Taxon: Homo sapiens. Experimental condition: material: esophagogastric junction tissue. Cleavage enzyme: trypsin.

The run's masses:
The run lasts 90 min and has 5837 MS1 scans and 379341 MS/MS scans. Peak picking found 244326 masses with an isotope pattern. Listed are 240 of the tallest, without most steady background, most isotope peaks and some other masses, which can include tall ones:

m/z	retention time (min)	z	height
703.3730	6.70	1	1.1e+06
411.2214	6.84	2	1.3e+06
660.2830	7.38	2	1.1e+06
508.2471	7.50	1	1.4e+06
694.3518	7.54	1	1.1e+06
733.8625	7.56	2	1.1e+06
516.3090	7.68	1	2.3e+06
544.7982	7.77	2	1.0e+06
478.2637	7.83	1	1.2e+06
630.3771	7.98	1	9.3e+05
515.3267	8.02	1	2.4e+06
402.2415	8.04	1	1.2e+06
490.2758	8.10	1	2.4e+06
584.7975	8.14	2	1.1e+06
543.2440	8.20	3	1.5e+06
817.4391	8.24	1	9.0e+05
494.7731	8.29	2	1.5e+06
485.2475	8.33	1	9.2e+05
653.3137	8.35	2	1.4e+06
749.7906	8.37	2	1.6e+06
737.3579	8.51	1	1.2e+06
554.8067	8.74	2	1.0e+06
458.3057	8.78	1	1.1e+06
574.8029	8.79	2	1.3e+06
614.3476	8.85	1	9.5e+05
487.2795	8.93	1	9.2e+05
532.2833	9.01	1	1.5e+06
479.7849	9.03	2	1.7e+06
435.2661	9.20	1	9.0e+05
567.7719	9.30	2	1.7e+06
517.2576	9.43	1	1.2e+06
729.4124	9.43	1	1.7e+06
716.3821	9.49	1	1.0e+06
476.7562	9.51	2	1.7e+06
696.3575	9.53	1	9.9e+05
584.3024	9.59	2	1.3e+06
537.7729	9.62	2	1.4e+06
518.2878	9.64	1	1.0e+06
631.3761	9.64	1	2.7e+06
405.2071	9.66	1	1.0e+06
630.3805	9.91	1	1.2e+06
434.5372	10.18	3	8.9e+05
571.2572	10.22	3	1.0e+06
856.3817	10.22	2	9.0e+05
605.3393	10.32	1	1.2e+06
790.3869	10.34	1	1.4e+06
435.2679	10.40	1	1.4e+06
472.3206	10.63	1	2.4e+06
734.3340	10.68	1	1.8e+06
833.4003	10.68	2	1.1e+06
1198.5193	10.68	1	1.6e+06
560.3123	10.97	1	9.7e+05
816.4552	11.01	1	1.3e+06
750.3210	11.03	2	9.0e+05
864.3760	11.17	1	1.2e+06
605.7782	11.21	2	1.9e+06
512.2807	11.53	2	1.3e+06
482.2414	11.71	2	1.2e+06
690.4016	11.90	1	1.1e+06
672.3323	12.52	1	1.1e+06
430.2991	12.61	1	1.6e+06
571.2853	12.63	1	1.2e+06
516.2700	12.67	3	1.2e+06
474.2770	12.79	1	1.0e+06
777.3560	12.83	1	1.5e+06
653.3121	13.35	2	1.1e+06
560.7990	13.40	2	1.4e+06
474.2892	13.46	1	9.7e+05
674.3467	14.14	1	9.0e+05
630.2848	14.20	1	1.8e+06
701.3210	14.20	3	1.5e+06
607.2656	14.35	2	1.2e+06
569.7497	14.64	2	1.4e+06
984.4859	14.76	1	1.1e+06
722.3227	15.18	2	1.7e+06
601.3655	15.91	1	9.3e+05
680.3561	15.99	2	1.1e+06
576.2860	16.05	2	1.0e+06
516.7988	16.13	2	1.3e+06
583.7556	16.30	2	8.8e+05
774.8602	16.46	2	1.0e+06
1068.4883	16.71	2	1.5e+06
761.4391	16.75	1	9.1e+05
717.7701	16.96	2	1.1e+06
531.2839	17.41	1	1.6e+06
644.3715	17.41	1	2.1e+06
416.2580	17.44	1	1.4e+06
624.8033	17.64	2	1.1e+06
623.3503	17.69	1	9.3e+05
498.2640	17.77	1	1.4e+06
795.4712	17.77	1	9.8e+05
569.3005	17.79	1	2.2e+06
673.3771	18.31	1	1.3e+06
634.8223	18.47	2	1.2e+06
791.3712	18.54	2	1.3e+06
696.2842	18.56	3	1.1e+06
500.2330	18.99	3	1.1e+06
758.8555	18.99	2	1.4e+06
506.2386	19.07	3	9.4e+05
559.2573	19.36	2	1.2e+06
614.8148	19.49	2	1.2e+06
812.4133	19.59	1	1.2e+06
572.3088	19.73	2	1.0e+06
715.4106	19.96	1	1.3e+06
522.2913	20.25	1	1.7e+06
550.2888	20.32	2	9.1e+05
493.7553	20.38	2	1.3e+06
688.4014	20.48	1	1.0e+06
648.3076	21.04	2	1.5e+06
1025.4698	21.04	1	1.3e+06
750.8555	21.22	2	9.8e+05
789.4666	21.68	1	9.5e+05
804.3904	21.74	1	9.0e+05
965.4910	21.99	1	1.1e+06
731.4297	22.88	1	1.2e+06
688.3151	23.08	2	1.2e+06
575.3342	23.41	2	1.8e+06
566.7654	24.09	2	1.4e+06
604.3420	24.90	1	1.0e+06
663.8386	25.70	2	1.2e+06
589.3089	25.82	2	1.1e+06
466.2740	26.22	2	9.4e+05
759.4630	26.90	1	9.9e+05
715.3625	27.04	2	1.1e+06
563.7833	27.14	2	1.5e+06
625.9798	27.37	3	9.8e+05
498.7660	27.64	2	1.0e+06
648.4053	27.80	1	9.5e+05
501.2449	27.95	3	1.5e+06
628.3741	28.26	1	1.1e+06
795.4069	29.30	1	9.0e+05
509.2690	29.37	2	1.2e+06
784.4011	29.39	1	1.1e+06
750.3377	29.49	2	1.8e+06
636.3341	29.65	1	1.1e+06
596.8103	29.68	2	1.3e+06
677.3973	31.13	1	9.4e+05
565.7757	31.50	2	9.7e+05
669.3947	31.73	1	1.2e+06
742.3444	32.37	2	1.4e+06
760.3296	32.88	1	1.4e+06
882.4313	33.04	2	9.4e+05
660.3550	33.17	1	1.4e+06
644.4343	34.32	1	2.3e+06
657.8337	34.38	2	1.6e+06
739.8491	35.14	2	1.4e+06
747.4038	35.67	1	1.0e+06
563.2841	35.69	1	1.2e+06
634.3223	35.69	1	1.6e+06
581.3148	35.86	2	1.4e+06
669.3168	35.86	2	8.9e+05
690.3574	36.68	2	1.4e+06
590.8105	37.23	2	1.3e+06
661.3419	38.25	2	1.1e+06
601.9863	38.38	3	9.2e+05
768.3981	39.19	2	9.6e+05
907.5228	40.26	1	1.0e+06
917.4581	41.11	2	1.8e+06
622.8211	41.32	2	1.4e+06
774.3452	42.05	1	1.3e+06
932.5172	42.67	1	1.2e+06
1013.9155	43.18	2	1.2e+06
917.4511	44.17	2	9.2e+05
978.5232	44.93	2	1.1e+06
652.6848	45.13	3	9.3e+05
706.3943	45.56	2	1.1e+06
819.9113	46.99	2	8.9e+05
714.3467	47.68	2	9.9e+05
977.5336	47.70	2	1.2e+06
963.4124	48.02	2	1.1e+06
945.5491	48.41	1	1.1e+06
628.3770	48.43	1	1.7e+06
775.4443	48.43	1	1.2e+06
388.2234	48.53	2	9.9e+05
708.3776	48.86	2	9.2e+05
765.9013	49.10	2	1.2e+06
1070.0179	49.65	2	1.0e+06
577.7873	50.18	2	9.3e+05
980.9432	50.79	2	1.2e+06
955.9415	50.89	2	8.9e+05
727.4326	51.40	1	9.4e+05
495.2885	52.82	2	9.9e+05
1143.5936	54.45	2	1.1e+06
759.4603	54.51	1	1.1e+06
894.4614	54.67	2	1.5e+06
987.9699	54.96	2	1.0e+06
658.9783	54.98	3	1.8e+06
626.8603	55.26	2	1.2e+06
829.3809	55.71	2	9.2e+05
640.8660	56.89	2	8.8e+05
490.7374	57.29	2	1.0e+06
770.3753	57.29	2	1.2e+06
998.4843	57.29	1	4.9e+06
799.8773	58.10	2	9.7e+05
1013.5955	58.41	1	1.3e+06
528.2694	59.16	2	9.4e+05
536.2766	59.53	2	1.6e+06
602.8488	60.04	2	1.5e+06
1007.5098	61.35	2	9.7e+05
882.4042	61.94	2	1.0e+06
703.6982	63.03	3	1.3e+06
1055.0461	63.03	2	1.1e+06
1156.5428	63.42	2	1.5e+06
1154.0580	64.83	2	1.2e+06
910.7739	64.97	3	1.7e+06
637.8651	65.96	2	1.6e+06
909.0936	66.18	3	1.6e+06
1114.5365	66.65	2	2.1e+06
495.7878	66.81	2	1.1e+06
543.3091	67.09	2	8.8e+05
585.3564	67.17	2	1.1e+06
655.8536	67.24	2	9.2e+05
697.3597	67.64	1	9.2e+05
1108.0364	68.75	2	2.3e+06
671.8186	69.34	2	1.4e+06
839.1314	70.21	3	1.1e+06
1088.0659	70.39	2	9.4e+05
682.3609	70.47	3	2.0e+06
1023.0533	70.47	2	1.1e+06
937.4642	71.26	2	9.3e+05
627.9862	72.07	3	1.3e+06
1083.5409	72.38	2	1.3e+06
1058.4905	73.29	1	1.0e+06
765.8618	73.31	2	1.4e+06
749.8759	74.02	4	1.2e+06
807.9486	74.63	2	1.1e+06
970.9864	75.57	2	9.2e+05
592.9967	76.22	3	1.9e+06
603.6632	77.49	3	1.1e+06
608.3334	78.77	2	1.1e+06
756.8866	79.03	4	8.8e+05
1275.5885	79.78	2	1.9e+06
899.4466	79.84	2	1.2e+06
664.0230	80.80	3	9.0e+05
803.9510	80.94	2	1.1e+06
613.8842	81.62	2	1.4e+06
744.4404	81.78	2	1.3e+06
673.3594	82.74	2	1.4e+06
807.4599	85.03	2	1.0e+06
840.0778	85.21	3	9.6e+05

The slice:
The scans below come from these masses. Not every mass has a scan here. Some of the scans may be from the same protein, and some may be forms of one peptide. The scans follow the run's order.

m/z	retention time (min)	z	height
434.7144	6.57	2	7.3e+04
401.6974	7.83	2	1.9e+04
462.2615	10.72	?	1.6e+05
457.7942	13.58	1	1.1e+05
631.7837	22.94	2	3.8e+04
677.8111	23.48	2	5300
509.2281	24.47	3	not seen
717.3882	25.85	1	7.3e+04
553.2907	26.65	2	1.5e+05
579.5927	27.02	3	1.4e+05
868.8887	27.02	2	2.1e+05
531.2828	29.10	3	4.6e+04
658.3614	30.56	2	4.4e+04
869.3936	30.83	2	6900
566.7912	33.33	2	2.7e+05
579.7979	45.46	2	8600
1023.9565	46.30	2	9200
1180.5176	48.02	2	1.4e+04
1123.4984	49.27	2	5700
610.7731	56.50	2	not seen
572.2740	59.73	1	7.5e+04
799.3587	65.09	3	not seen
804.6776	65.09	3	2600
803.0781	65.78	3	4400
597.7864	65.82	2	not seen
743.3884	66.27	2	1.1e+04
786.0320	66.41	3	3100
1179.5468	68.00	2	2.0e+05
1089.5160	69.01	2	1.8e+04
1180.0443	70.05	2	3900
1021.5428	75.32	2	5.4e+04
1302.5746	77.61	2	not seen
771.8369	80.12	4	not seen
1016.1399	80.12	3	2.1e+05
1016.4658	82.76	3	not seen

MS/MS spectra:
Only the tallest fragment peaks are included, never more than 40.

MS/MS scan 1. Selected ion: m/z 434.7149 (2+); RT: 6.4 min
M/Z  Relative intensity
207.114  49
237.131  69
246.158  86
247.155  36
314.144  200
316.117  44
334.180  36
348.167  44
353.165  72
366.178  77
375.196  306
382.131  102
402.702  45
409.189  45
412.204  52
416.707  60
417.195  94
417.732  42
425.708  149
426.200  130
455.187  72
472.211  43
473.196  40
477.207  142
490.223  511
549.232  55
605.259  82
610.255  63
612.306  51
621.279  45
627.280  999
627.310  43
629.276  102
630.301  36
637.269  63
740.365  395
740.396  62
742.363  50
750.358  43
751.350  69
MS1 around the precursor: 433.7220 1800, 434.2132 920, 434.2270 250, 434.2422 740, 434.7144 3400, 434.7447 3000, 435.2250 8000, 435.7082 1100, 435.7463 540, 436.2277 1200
Peaks accounted for: 375.196 y3 | 490.223 y4 | 627.280 y5 | 314.144 y5^2 | 740.365 y6 | 472.211 y4-H2O | 473.196 y4-NH3 | 610.255 y5-NH3 | 477.207 b4-NH3 | 605.259 b5-H2O | 425.708 p-H2O^2 | 426.200 p-NH3^2 | 382.131 internal HDE
Proposed sequence: QLHDEAR (99%)
Protein: Vinculin (VCL, P18206)

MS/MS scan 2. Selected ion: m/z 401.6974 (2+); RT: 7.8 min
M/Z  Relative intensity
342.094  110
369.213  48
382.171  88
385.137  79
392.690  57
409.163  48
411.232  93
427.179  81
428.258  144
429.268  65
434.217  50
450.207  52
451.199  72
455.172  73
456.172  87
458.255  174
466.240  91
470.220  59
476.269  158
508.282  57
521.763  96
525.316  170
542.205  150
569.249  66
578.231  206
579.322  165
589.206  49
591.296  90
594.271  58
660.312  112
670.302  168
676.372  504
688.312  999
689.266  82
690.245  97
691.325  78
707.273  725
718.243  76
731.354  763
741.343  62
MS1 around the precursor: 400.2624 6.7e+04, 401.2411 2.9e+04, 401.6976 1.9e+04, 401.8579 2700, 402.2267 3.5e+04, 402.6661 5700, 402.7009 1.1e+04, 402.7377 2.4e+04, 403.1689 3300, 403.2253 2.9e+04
Peaks accounted for: 476.269 y4 | 591.296 y5 | 660.312 y6 | 731.354 y7 | 456.172 b5 | 569.249 b6 | 458.255 y4-H2O | 392.690 p-H2O^2 | 385.137 internal AS[Dehydrated]DE | 427.179 internal S[Dehydrated]DEL
Proposed sequence: AAS[Dehydrated]DELSK (80%); else AASD[Dehydrated]ELSK (5%)
Protein: Vinculin (VCL, P18206)

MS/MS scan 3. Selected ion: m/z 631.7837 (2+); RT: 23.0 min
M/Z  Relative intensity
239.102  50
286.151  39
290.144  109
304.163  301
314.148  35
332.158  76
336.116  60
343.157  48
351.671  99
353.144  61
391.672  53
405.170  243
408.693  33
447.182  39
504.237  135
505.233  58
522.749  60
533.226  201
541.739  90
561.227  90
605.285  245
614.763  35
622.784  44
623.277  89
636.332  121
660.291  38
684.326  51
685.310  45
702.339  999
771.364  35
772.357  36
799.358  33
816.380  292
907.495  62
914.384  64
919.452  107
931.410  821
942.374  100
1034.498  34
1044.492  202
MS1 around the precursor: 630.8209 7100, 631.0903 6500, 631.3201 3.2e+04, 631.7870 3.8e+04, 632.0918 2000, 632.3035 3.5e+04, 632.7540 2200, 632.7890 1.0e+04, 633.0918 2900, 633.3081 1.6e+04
Peaks accounted for: 290.144 y2 | 405.170 y3 | 504.237 y4 | 605.285 y5 | 702.339 y6 | 351.671 y6^2 | 816.380 y7 | 408.693 y7^2 | 931.410 y8 | 1044.492 y9 | 522.749 y9^2 | 332.158 b2 | 447.182 b3 | 561.227 b4 | 684.326 y6-H2O | 685.310 y6-NH3 | 343.157 y6-NH3^2 | 799.358 y7-NH3 | 914.384 y8-NH3 | 314.148 b2-H2O | 304.163 a2 | 622.784 p-H2O^2
Proposed sequence: W[Dioxidation]IDNPTVDDR (90%)
Protein: Vinculin (VCL, P18206)

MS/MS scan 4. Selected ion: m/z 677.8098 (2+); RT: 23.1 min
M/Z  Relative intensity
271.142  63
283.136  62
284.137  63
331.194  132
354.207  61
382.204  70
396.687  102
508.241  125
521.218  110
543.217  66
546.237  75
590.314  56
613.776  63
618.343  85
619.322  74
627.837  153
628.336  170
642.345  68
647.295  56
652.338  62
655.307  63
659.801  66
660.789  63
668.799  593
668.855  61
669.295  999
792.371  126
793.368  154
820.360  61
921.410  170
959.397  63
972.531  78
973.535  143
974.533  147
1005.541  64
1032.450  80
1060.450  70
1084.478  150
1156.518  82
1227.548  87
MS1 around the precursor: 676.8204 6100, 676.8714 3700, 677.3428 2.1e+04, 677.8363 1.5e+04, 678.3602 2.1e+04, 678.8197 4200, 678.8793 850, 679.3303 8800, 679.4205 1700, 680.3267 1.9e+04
Peaks accounted for: 508.241 y4 | 655.307 y5 | 792.371 y6 | 396.687 y6^2 | 921.410 y7 | 1084.478 y8 | 613.776 y10^2 | 271.142 b3 | 959.397 b8-NH3 | 668.799 p-H2O^2 | 669.295 p-NH3^2 | 543.217 internal EHFE
Proposed sequence: QAAYEHFETMK (99%)
Protein: Vinculin (VCL, P18206)

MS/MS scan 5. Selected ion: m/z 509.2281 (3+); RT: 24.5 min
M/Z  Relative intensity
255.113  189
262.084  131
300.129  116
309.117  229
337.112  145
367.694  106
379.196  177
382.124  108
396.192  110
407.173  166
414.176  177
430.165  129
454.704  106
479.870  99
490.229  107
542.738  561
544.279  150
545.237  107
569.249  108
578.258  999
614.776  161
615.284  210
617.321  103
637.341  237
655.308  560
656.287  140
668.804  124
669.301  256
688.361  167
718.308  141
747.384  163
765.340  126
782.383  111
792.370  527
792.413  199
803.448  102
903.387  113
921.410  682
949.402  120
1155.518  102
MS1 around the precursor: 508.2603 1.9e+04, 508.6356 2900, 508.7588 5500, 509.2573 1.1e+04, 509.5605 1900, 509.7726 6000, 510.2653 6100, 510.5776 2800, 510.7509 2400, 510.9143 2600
Against scan 4, this peptide measures about 171.06 Da heavier. Shared peaks include scan 4's y5, y6 and y7.
Peaks accounted for: 379.196 y3 | 655.308 y5 | 792.370 y6 | 921.410 y7 | 542.738 y8^2 | 1155.518 y9 | 578.258 y9^2 | 300.129 b3 | 490.229 y4-H2O | 903.387 y7-H2O | 569.249 y9-H2O^2 | 668.804 y11-H2O^2 | 414.176 internal EHF
Proposed sequence: GNQAAYEHFETMK (99%)
Protein: Vinculin (VCL, P18206)

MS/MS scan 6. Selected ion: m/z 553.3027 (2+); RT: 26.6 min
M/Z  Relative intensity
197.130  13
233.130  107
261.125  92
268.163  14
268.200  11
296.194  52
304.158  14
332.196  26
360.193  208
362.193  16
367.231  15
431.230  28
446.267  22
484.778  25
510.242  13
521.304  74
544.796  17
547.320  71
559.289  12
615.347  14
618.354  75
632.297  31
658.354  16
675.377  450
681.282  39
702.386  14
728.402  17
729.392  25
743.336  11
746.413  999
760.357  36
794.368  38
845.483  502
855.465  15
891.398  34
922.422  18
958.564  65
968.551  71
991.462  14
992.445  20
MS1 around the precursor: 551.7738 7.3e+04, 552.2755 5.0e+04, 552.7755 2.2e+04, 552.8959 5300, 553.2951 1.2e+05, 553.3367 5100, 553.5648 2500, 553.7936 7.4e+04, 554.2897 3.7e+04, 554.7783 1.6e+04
Peaks accounted for: 446.267 y4 | 547.320 y5 | 618.354 y6 | 675.377 y7 | 746.413 y8 | 845.483 y9 | 958.564 y10 | 261.125 b2 | 360.193 b3 | 431.230 b4 | 559.289 b6 | 658.354 y7-NH3 | 728.402 y8-H2O | 729.392 y8-NH3 | 197.130 b2-CH4SO | 296.194 b3-CH4SO | 367.231 b4-CH4SO | 233.130 a2 | 332.196 a3 | 521.304 p-CH4SO^2 | 544.796 p-NH3^2
Proposed sequence: M[Oxidation]LVAGATSIAR (99%)
Protein: Vinculin (VCL, P18206)

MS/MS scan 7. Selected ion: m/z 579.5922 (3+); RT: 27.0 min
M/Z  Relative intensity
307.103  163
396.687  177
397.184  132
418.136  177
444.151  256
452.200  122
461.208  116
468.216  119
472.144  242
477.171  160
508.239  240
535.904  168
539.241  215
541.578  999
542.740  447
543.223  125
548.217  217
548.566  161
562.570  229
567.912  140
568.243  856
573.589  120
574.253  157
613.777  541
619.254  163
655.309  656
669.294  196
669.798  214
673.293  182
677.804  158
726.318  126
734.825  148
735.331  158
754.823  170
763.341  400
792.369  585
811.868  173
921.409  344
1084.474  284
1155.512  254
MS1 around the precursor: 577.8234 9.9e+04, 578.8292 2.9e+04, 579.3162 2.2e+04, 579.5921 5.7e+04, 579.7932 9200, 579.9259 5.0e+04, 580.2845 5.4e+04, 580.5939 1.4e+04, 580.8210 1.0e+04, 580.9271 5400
Against scan 5, the neutral mass is about 211.09 Da heavier. The peaks in common include that scan's y5, y6, y7, y8^2 and y9.
Peaks accounted for: 508.239 y4 | 655.309 y5 | 792.369 y6 | 396.687 y6^2 | 921.409 y7 | 461.208 y7^2 | 1084.474 y8 | 542.740 y8^2 | 1155.512 y9 | 613.777 y10^2 | 677.804 y11^2 | 734.825 y12^2 | 763.341 y13^2 | 811.868 y14^2 | 541.578 y14^3 | 452.200 y7-H2O^2 | 669.294 y11-NH3^2 | 726.318 y12-NH3^2 | 754.823 y13-NH3^2 | 573.589 p-H2O^3 | 397.184 internal PGNQ | 468.216 internal PGNQA | 669.798 y11-NH3^2 isotope | 735.331 y12^2 isotope
Proposed sequence: NPGNQAAYEHFETMK (99%)
Protein: Vinculin (VCL, P18206)

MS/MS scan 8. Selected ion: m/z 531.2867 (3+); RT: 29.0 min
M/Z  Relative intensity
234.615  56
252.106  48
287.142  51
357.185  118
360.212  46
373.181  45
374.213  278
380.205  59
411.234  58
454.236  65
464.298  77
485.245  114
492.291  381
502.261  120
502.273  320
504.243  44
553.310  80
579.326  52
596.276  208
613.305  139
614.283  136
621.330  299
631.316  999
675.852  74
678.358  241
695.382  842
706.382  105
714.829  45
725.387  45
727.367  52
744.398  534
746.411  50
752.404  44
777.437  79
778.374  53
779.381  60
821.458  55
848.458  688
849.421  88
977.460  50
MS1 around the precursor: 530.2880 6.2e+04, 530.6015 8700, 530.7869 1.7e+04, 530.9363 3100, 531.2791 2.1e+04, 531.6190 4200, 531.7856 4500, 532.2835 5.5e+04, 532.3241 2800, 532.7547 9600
Peaks accounted for: 374.213 y3 | 502.273 y4 | 631.316 y5 | 744.398 y6 | 675.852 y11^2 | 725.387 y12^2 | 492.291 b5 | 621.330 b6 | 678.358 b7 | 848.458 b8 | 357.185 y3-NH3 | 485.245 y4-NH3 | 613.305 y5-H2O | 614.283 y5-NH3 | 727.367 y6-NH3 | 752.404 y13-NH3^2 | 464.298 a5
Proposed sequence: AAVHLEGK[Acetyl]IEQAQR (90%)
Protein: Vinculin (VCL, P18206)

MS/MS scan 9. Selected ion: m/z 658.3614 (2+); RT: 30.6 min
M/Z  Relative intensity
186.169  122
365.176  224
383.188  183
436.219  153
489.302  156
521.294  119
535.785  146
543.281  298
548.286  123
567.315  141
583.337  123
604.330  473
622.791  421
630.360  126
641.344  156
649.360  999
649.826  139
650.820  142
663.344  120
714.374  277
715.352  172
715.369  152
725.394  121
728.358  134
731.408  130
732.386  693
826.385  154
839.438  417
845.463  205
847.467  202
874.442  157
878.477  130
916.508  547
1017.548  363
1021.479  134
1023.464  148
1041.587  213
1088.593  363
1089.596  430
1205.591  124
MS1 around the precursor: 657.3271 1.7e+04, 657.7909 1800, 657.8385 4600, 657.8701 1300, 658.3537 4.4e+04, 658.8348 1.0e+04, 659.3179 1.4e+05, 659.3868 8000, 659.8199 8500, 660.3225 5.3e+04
Peaks accounted for: 489.302 y4 | 604.330 y5 | 732.386 y6 | 845.463 y7 | 916.508 y8 | 1017.548 y9 | 1088.593 y10 | 714.374 y6-H2O | 383.188 b4-NH3 | 567.315 b6-NH3 | 649.360 p-H2O^2 | 1089.596 y10 isotope
Proposed sequence: QVATALQN[Deamidated]LQTK (98%)
Protein: Vinculin (VCL, P18206)

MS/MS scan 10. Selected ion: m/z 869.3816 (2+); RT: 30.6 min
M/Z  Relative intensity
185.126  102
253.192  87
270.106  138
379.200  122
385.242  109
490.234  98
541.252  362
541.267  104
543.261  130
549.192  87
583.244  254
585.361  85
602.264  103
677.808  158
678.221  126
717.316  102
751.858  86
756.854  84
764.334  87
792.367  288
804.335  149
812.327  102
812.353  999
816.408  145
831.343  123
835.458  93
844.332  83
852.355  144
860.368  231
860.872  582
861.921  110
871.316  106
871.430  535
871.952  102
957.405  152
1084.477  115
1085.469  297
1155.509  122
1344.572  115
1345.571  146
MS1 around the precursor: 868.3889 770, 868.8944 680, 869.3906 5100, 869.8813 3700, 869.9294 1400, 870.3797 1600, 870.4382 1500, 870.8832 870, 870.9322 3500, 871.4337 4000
Compared with scan 7, this peptide measures about 0.99 Da heavier. The peaks in common include scan 7's y6, y8, y9 and y11^2. Shifted by that mass, divided by the ion's charge: that scan's y14^2 to 812.353.
Peaks accounted for: 379.200 y3 | 792.367 y6 | 1084.477 y8 | 1155.509 y9 | 677.808 y11^2 | 812.353 y14^2 | 583.244 b6 | 490.234 y4-H2O | 860.368 p-H2O^2 | 270.106 internal PGN[Deamidated]
Proposed sequence: NPGN[Deamidated]QAAYEHFETMK (55%); else N[Deamidated]PGNQAAYEHFETMK (10%)
Protein: Vinculin (VCL, P18206), if the peptide is right

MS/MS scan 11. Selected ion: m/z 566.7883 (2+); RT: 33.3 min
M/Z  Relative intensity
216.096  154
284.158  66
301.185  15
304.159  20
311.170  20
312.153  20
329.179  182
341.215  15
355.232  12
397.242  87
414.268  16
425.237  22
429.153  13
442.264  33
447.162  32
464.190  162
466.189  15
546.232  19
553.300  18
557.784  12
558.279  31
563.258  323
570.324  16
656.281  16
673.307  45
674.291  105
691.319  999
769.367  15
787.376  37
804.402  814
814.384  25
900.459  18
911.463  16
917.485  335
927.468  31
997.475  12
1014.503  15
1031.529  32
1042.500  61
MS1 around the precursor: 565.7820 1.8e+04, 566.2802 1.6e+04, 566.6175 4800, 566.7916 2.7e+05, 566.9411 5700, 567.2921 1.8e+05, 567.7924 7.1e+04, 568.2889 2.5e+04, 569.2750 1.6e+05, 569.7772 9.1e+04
Peaks accounted for: 304.159 y2 | 464.190 y3 | 563.258 y4 | 691.319 y5 | 804.402 y6 | 917.485 y7 | 1031.529 y8 | 216.096 b2 | 329.179 b3 | 442.264 b4 | 570.324 b5 | 447.162 y3-NH3 | 546.232 y4-NH3 | 673.307 y5-H2O | 674.291 y5-NH3 | 787.376 y6-NH3 | 900.459 y7-NH3 | 1014.503 y8-NH3 | 311.170 b3-H2O | 312.153 b3-NH3 | 425.237 b4-NH3 | 553.300 b5-NH3 | 301.185 a3 | 414.268 a4 | 557.784 p-H2O^2 | 558.279 p-NH3^2 | 341.215 internal NLL | 355.232 internal LLQ
Proposed sequence: TNLLQVC[Carbamidomethyl]ER (99%)
Protein: Vinculin (VCL, P18206)

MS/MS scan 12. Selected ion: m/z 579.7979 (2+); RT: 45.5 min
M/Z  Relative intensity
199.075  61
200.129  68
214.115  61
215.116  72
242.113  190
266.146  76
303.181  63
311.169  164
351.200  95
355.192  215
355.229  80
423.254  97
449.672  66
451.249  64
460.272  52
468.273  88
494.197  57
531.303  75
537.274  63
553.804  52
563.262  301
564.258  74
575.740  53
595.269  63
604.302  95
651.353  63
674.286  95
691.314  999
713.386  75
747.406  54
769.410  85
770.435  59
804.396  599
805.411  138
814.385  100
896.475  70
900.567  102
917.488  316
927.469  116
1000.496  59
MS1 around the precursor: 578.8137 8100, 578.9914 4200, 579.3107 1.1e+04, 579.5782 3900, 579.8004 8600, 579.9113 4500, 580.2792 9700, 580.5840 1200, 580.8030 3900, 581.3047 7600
Relative to scan 11, this peptide measures about 26.02 Da heavier. Shared peaks include scan 11's y4, y5, y6 and y7. Shifted by that mass: scan 11's b2 to 242.113, b3 to 355.192, b4 to 468.273.
Peaks accounted for: 563.262 y4 | 691.314 y5 | 804.396 y6 | 917.488 y7 | 242.113 b2 | 355.192 b3 | 468.273 b4 | 674.286 y5-NH3 | 451.249 b4-NH3 | 214.115 a2 | 355.229 internal LLQ
Proposed sequence: [Delta:H(2)C(2)]-TNLLQVC[Carbamidomethyl]ER (80%)
Protein: Vinculin (VCL, P18206), if the peptide is right

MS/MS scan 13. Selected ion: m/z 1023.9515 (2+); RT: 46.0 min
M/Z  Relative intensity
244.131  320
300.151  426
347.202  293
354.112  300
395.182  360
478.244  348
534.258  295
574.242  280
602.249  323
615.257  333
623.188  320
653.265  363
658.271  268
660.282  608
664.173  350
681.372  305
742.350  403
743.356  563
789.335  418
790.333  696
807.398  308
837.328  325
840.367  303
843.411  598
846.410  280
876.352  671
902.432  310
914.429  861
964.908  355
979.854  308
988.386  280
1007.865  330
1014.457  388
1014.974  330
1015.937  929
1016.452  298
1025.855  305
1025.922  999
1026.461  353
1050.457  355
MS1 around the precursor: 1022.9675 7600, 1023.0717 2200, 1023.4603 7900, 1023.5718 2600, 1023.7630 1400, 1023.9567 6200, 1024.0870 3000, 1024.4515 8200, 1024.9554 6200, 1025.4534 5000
Peaks accounted for: 742.350 y6 | 843.411 y7 | 914.429 y8 | 660.282 b6 | 789.335 b7 | 876.352 b8 | 964.908 y17-NH3^2 | 988.386 b9-NH3
Proposed sequence: TNISDEESEQATEMLVHN (60%)
Protein: Vinculin (VCL, P18206), if the peptide is right

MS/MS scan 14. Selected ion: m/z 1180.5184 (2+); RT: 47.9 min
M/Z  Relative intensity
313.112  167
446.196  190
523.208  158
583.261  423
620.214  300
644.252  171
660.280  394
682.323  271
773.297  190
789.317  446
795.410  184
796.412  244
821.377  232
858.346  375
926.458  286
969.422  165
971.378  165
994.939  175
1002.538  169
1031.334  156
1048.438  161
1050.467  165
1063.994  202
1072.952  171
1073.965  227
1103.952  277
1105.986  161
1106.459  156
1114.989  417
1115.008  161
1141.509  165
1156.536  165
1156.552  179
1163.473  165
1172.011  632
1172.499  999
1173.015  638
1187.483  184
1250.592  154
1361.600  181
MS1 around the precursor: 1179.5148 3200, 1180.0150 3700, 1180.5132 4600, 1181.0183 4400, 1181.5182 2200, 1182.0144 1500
Peaks accounted for: 446.196 y4 | 583.261 y5 | 682.323 y6 | 795.410 y7 | 926.458 y8 | 1156.536 y10 | 660.280 b6 | 789.317 b7 | 1050.467 b19^2 | 858.346 b8-H2O | 1187.483 b11-NH3 | 1105.986 b20-NH3^2 | 1172.011 p-NH3^2
Proposed sequence: TNISDEESEQATEMLVHNAQN (90%)
Protein: Vinculin (VCL, P18206)

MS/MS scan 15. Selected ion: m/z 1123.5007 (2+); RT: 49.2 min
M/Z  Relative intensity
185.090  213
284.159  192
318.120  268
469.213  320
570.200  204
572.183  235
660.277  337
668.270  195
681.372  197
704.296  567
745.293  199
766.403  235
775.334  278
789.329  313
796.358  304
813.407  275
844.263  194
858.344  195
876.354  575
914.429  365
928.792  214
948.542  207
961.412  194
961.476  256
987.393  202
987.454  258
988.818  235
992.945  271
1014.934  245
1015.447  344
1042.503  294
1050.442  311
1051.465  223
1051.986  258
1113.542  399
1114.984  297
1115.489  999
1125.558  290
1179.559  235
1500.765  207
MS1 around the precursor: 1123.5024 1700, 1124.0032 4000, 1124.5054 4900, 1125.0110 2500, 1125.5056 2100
Against scan 14, this peptide measures about 114.04 Da lighter. Shared peaks include that scan's b6 and b7. Moved by the same mass: scan 14's y7 to 681.372 (y6 here), y10 to 1042.503 (y9 here).
Peaks accounted for: 469.213 y4 | 681.372 y6 | 1042.503 y9 | 1113.542 y10 | 660.277 b6 | 789.329 b7 | 876.354 b8 | 1014.934 b18^2 | 858.344 b8-H2O | 987.393 b9-H2O | 1114.984 p-NH3^2
Proposed sequence: TNISDEESEQATEMLVHNAQ (90%)
Protein: Vinculin (VCL, P18206)

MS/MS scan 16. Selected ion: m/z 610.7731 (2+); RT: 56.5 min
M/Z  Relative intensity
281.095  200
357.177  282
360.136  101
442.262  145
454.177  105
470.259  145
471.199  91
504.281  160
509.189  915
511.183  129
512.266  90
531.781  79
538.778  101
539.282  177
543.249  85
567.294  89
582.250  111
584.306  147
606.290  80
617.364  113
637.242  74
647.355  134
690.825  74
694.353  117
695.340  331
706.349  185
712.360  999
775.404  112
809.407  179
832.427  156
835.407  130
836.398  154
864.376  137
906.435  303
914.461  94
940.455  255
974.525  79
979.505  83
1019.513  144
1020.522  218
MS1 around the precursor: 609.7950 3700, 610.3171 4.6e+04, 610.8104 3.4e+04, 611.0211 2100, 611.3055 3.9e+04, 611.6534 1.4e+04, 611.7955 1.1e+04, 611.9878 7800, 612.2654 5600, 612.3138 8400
Peaks accounted for: 281.095 y2 | 509.189 y4 | 637.242 y5 | 864.376 y7 | 357.177 b4 | 470.259 b5 | 584.306 b6 | 712.360 b7 | 809.407 b8 | 940.455 b9 | 694.353 b7-H2O | 695.340 b7-NH3 | 442.262 a5 | 471.199 internal NQPM
Proposed sequence: AGEVINQPMMM (99%)
Protein: Vinculin (VCL, P18206)

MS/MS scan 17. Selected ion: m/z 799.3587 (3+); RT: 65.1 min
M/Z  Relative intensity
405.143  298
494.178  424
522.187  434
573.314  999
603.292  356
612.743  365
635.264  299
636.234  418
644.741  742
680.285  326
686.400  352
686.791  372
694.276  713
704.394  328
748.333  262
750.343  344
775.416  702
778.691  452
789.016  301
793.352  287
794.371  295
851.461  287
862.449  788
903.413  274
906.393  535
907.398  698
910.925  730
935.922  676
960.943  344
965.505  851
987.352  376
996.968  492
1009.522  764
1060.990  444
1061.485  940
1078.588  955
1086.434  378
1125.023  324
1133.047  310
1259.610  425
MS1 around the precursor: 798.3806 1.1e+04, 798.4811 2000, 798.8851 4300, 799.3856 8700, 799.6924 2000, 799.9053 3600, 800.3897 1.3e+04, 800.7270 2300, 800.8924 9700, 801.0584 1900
Peaks accounted for: 775.416 y7 | 862.449 y8 | 1009.522 y9 | 960.943 y17^2 | 1060.990 y19^2 | 1125.023 y20^2 | 750.343 y20^3 | 405.143 b3 | 987.352 b8 | 1086.434 b9 | 793.352 p-H2O^3 | 1061.485 y19^2 isotope
Proposed sequence: M[Oxidation]QEAMTQEVSDVFSDTTTPIK and a sodium ion in place of a proton (+21.982 Da), position not fixed by the fragments (40%)
Protein: Vinculin (VCL, P18206), if the peptide is right

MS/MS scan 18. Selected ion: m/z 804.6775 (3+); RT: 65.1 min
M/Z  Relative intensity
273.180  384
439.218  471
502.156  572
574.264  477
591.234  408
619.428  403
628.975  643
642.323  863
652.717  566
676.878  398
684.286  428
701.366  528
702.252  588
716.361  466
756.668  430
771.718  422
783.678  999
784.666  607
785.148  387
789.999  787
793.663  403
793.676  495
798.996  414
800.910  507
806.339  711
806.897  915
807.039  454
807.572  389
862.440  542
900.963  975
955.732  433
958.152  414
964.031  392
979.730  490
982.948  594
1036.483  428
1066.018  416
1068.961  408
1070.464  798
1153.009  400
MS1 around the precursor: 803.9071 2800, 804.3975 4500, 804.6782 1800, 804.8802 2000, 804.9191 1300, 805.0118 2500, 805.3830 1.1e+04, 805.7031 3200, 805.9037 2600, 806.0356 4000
Peaks accounted for: no assignments
Proposed sequence: no reliable match

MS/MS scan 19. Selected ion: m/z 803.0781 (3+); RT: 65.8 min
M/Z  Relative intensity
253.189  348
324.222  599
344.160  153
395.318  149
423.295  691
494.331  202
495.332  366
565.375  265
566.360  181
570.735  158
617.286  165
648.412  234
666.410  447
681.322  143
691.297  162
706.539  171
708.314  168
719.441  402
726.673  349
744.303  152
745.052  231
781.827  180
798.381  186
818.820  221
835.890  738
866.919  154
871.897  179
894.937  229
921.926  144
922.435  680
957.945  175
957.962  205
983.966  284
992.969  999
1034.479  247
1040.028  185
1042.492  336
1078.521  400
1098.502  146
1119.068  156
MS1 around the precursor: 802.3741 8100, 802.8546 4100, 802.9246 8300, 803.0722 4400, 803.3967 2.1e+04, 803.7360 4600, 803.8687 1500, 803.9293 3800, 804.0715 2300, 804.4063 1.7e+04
Peaks accounted for: 681.322 y11^2 | 835.890 y14^2 | 921.926 y16^2 | 992.969 y18^2 | 1042.492 y19^2 | 253.189 b2 | 324.222 b3 | 423.295 b4 | 494.331 b5 | 565.375 b6 | 666.410 b7 | 983.966 y18-H2O^2 | 648.412 b7-H2O | 719.441 b8-H2O
Proposed sequence: [Delta:H(2)C(2)]-LLAVAATAPPDAPNREEVFDER (40%)
Protein: Vinculin (VCL, P18206), if the peptide is right

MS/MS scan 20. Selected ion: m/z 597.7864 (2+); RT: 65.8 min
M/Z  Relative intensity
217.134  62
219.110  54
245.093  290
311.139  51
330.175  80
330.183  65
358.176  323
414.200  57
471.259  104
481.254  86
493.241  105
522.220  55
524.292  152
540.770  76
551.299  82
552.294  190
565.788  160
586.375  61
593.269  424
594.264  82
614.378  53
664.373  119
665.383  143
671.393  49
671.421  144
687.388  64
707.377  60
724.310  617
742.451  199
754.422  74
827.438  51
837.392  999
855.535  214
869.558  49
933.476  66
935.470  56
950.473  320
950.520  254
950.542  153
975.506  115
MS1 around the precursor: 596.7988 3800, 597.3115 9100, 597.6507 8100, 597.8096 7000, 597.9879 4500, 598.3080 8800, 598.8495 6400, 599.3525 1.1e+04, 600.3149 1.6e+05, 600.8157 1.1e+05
Peaks accounted for: 593.269 y5 | 724.310 y6 | 837.392 y7 | 950.473 y8 | 245.093 b2 | 358.176 b3 | 471.259 b4 | 330.183 a3 | 565.788 p-CH4SO^2
Proposed sequence: [Delta:H(2)C(2)]-M[Oxidation]ALLMAEMSR (35%)
Protein: Vinculin (VCL, P18206), if the peptide is right

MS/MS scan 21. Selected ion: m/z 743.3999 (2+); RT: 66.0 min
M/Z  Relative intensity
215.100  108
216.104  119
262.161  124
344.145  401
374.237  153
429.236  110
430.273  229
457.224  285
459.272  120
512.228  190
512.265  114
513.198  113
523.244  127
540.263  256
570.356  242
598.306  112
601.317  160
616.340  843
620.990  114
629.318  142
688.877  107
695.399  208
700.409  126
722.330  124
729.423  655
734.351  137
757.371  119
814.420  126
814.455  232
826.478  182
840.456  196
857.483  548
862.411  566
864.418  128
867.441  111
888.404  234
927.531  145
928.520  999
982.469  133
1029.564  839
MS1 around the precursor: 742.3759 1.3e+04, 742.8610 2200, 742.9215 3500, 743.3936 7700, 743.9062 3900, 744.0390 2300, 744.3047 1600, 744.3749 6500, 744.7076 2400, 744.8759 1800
Peaks accounted for: 430.273 y4 | 616.340 y6 | 729.423 y7 | 857.483 y8 | 928.520 y9 | 1029.564 y10 | 215.100 b2 | 344.145 b3 | 457.224 b4 | 629.318 b6 | 757.371 b7 | 840.456 y8-NH3 | 540.263 b5-H2O | 429.236 a4 | 601.317 a6
Proposed sequence: VDQ[Deamidated]LTAQLADLAAR (98%)
Protein: Vinculin (VCL, P18206)

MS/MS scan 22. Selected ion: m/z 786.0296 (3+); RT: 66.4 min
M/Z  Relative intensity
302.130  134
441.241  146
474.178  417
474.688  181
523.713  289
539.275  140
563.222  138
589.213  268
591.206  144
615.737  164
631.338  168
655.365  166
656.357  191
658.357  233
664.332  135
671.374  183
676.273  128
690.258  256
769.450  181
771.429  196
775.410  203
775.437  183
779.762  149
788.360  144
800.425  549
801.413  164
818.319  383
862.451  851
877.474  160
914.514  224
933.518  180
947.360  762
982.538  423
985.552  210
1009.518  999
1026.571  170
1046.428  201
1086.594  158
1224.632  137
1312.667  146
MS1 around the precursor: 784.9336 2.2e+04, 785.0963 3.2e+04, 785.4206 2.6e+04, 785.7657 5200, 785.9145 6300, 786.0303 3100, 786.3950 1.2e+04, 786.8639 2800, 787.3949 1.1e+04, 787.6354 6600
Peaks accounted for: 862.451 y8 | 1009.518 y9 | 589.213 b5 | 690.258 b6 | 818.319 b7 | 947.360 b8 | 1046.428 b9
Proposed sequence: M[Oxidation]QE[Dehydrated]AMTQEVSDVFSDTTTPIK (15%); else MQE[Dehydrated]AM[Oxidation]TQEVSDVFSDTTTPIK (10%); else MQEAM[Oxidation]T[Dehydrated]QEVSDVFSDTTTPIK (5%)
Protein: Vinculin (VCL, P18206), if the peptide is right

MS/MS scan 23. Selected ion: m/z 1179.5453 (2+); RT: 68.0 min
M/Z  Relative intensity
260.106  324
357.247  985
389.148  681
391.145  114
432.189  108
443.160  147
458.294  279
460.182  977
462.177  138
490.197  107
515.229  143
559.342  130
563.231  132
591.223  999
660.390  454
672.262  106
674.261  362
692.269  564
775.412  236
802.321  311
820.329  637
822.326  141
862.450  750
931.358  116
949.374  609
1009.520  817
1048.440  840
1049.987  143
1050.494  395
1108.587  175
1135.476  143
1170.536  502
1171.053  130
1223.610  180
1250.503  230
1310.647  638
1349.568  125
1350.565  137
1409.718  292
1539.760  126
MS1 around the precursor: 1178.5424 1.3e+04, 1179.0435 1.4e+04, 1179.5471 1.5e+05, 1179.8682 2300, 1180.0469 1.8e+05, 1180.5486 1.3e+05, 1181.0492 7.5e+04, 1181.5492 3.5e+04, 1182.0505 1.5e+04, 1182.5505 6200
Peaks accounted for: 357.247 y3 | 458.294 y4 | 559.342 y5 | 660.390 y6 | 775.412 y7 | 862.450 y8 | 1009.520 y9 | 1108.587 y10 | 1223.610 y11 | 1310.647 y12 | 1409.718 y13 | 1049.987 y19^2 | 260.106 b2 | 389.148 b3 | 460.182 b4 | 591.223 b5 | 692.269 b6 | 820.329 b7 | 949.374 b8 | 1048.440 b9 | 1135.476 b10 | 1250.503 b11 | 1349.568 b12 | 443.160 b4-NH3 | 674.261 b6-H2O | 802.321 b7-H2O | 931.358 b8-H2O | 432.189 a4 | 563.231 a5 | 1170.536 p-H2O^2 | 490.197 internal MTQE | 1350.565 b12 isotope
Proposed sequence: MQEAMTQEVSDVFSDTTTPIK (99%)
Protein: Vinculin (VCL, P18206)

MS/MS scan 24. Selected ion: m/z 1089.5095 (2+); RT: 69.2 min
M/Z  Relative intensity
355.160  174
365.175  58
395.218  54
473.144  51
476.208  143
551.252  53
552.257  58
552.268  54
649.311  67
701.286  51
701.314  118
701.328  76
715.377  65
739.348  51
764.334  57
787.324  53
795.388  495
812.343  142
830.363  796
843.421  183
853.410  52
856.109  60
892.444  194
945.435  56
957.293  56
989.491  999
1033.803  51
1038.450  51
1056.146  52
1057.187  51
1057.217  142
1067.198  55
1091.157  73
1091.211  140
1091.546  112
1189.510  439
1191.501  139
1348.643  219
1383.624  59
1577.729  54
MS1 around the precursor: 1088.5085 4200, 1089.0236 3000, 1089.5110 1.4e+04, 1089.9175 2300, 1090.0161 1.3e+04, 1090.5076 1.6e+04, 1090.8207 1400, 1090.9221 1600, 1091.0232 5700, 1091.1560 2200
Peaks accounted for: 795.388 y7 | 892.444 y8 | 989.491 y9 | 1348.643 y12 | 476.208 b4 | 701.328 b6 | 830.363 b7 | 1189.510 b10 | 1383.624 b12 | 1577.729 b14 | 812.343 b7-H2O | 355.160 internal PQE | 552.268 internal PPDLE
Proposed sequence: EAFQPQEPDFPPPPPDLEQ (90%)
Protein: Vinculin (VCL, P18206)

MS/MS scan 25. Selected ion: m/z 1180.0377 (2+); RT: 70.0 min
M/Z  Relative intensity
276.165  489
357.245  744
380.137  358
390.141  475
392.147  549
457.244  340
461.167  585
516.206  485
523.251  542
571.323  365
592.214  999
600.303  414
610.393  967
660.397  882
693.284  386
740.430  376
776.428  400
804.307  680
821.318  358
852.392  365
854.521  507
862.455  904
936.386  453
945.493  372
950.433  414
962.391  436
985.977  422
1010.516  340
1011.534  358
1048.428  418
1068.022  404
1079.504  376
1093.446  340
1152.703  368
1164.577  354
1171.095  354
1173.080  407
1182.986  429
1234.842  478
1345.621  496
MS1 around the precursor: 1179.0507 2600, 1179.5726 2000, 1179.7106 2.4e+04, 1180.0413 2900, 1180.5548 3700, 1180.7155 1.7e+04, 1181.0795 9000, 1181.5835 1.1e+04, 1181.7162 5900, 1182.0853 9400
Relative to scan 23, this peptide measures about 0.98 Da heavier. Recurring here: scan 23's y3, y6 and y8. Moved by the same mass: that scan's b3 to 390.141, b4 to 461.167, b5 to 592.214, b7 to 821.318.
Peaks accounted for: 357.245 y3 | 660.397 y6 | 862.455 y8 | 390.141 b3 | 461.167 b4 | 592.214 b5 | 821.318 b7
Proposed sequence: MQ[Deamidated]EAMTQEVSDVFSDTTTPIK (65%)
Protein: Vinculin (VCL, P18206), if the peptide is right

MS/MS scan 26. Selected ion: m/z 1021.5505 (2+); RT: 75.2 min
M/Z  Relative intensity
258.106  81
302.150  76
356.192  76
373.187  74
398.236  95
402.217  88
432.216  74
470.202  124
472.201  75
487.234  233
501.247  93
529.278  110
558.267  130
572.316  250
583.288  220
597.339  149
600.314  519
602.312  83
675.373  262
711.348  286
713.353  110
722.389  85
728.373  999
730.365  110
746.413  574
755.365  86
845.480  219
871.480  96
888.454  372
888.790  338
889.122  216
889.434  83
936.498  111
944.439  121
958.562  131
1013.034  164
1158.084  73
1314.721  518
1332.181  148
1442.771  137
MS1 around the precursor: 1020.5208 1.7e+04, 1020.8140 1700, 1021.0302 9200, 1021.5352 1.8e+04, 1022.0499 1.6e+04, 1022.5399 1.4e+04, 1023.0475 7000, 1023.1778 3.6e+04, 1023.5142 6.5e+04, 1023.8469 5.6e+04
Against scan 6, this peptide measures about 936.50 Da heavier. Recurring here: that scan's y7, y8, y9 and y10.
Peaks accounted for: 675.373 y7 | 746.413 y8 | 845.480 y9 | 958.562 y10 | 1314.721 y13 | 1442.771 y14 | 936.498 y18^2 | 302.150 b3 | 373.187 b4 | 487.234 b5 | 600.314 b6 | 728.373 b7 | 470.202 b5-NH3 | 583.288 b6-NH3 | 711.348 b7-NH3 | 572.316 a6 | 1013.034 p-NH3^2 | 356.192 internal NIQ
Proposed sequence: VAMANIQPQMLVAGATSIAR (99%)
Protein: Vinculin (VCL, P18206)

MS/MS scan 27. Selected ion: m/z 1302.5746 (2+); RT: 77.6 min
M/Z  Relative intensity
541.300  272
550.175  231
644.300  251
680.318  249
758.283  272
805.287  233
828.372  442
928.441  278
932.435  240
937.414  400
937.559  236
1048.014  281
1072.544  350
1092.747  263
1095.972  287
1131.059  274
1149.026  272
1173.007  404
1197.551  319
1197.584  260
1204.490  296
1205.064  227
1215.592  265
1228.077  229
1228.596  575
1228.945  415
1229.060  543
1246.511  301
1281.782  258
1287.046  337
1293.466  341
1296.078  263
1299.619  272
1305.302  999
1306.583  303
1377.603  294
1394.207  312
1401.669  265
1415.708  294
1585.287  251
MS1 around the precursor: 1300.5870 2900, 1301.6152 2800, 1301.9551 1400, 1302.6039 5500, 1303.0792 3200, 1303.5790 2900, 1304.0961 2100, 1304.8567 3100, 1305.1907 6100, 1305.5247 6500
Peaks accounted for: 1299.619 y11 | 1204.490 b11 | 1228.077 b22^2
Proposed sequence: TNISDEESEQATEMLVHNAQNLM (60%); else LHYYC[Carbamidomethyl]EDDGKLLC[Carbamidomethyl]VMC[Carbamidomethyl]RESR (15%)
Protein: Vinculin (VCL, P18206), if the peptide is right

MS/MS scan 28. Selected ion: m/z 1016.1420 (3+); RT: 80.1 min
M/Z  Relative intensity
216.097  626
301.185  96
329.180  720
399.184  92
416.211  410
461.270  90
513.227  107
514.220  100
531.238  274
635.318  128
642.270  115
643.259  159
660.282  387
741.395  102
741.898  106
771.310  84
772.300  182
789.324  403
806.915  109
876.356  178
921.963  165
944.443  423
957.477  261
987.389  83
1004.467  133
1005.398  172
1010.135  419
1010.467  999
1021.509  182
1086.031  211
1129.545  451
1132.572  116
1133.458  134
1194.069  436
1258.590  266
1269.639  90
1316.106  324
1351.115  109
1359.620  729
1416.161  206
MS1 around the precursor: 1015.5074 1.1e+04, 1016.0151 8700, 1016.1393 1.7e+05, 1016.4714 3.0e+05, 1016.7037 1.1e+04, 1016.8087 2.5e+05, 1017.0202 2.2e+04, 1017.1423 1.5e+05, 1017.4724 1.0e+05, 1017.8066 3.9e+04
Compared with scan 14, the neutral mass is about 686.38 Da heavier. Shared peaks include that scan's b6 and b7. Shifted by that mass: that scan's y4 to 1132.572 (y10 here), y5 to 1269.639 (y11 here).
Peaks accounted for: 461.270 y4 | 1132.572 y10 | 1269.639 y11 | 635.318 y11^2 | 741.395 y13^2 | 806.915 y14^2 | 921.963 y16^2 | 957.477 y17^2 | 1021.509 y18^2 | 1086.031 y19^2 | 1129.545 y20^2 | 1194.069 y21^2 | 1258.590 y22^2 | 1316.106 y23^2 | 1359.620 y24^2 | 1416.161 y25^2 | 944.443 y25^3 | 216.097 b2 | 329.180 b3 | 416.211 b4 | 531.238 b5 | 660.282 b6 | 789.324 b7 | 876.356 b8 | 1005.398 b9 | 1133.458 b10 | 1351.115 y24-NH3^2 | 399.184 b4-NH3 | 513.227 b5-H2O | 514.220 b5-NH3 | 642.270 b6-H2O | 643.259 b6-NH3 | 771.310 b7-H2O | 772.300 b7-NH3 | 987.389 b9-H2O | 301.185 a3 | 1010.135 p-H2O^3 | 1010.467 p-NH3^3 | 741.898 y13^2 isotope
Proposed sequence: TNISDEESEQATEMLVHNAQNLMQSVK (99%)
Protein: Vinculin (VCL, P18206)

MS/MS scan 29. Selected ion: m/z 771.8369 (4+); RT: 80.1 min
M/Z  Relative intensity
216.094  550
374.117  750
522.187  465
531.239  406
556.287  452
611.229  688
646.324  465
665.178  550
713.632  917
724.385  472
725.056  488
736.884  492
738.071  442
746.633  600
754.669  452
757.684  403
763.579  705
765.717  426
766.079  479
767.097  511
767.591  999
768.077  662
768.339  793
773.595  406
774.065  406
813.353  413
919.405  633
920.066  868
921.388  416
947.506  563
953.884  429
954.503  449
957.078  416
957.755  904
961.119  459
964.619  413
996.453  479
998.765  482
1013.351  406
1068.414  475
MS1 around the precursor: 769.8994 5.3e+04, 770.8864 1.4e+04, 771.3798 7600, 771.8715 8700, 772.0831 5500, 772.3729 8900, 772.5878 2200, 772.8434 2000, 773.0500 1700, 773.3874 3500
Peaks accounted for: no assignments
Proposed sequence: no confident match

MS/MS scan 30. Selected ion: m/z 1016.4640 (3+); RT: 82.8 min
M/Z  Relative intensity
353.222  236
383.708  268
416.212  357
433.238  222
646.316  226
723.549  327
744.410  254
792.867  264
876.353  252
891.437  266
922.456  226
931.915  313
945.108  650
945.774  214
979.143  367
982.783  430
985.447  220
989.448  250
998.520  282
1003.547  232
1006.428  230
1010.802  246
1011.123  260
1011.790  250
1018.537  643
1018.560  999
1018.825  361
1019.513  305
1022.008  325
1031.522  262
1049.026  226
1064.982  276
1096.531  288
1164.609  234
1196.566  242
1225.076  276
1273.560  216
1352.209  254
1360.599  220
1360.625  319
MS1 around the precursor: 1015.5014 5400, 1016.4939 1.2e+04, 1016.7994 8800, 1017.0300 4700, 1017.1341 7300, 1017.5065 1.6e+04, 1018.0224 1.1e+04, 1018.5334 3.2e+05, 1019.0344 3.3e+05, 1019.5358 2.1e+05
Peaks accounted for: 1019.513 y9 | 922.456 y16^2 | 1022.008 y18^2 | 982.783 y26^3 | 416.212 b4 | 876.353 b8 | 1006.428 b18-NH3^2
Proposed sequence: TNISDEESEQATEMLVHNAQN[Deamidated]LMQSVK (15%); else TNISDEESEQATEMLVHN[Deamidated]AQNLMQSVK (10%)
Protein: Vinculin (VCL, P18206), if the peptide is right

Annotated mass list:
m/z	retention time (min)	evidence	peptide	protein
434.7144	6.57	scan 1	QLHDEAR	VCL
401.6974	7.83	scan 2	AAS[Dehydrated]DELSK (site uncertain)	VCL
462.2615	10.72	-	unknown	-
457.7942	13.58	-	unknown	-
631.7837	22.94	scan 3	W[Dioxidation]IDNPTVDDR	VCL
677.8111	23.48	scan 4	QAAYEHFETMK	VCL
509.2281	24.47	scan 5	GNQAAYEHFETMK	VCL
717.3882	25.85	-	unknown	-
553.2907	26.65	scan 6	M[Oxidation]LVAGATSIAR	VCL
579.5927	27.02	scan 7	NPGNQAAYEHFETMK	VCL
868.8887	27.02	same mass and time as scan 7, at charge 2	NPGNQAAYEHFETMK	VCL
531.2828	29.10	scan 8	AAVHLEGK[Acetyl]IEQAQR	VCL
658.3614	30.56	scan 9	QVATALQN[Deamidated]LQTK	VCL
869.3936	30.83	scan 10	NPGN[Deamidated]QAAYEHFETMK (uncertain)	VCL, if the peptide is right
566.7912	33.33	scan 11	TNLLQVC[Carbamidomethyl]ER	VCL
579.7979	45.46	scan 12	[Delta:H(2)C(2)]-TNLLQVC[Carbamidomethyl]ER (uncertain)	VCL, if the peptide is right
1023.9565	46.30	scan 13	TNISDEESEQATEMLVHN (uncertain)	VCL, if the peptide is right
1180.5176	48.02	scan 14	TNISDEESEQATEMLVHNAQN	VCL
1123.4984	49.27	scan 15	TNISDEESEQATEMLVHNAQ	VCL
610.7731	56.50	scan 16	AGEVINQPMMM	VCL
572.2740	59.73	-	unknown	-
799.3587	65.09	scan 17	M[Oxidation]QEAMTQEVSDVFSDTTTPIK with a sodium ion in place of a proton (+21.982 Da); the site is not settled (only a guess)	VCL, if the peptide is right
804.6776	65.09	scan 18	unknown	-
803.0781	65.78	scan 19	[Delta:H(2)C(2)]-LLAVAATAPPDAPNREEVFDER (only a guess)	VCL, if the peptide is right
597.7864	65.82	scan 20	[Delta:H(2)C(2)]-M[Oxidation]ALLMAEMSR (only a guess)	VCL, if the peptide is right
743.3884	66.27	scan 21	VDQ[Deamidated]LTAQLADLAAR	VCL
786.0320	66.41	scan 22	M[Oxidation]QE[Dehydrated]AMTQEVSDVFSDTTTPIK (only a guess)	VCL, if the peptide is right
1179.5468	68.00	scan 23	MQEAMTQEVSDVFSDTTTPIK	VCL
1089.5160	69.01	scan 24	EAFQPQEPDFPPPPPDLEQ	VCL
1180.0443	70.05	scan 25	MQ[Deamidated]EAMTQEVSDVFSDTTTPIK (uncertain)	VCL, if the peptide is right
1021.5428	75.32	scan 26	VAMANIQPQMLVAGATSIAR	VCL
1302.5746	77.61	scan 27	TNISDEESEQATEMLVHNAQNLM (uncertain)	VCL, if the peptide is right
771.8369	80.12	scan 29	unknown	-
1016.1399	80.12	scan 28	TNISDEESEQATEMLVHNAQNLMQSVK	VCL
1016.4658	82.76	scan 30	TNISDEESEQATEMLVHNAQN[Deamidated]LMQSVK (only a guess)	VCL, if the peptide is right

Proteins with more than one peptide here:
- Scans 1, 2, 3, 4, 5, 6, 7, 8, 9, 11, 14, 15, 16, 21, 23, 24, 26 and 28: 18 peptides of Vinculin (VCL, P18206). These scans cover residues 465-476, 489-512, 548-561, 587-607, 685-699, 739-758, 785-792, 833-851, 890-900, 904-910, 1047-1055 and 1077-1103 of its 1134 residues. Scans 10, 12, 13, 17, 19, 20, 22, 25, 27 and 30 may belong here too.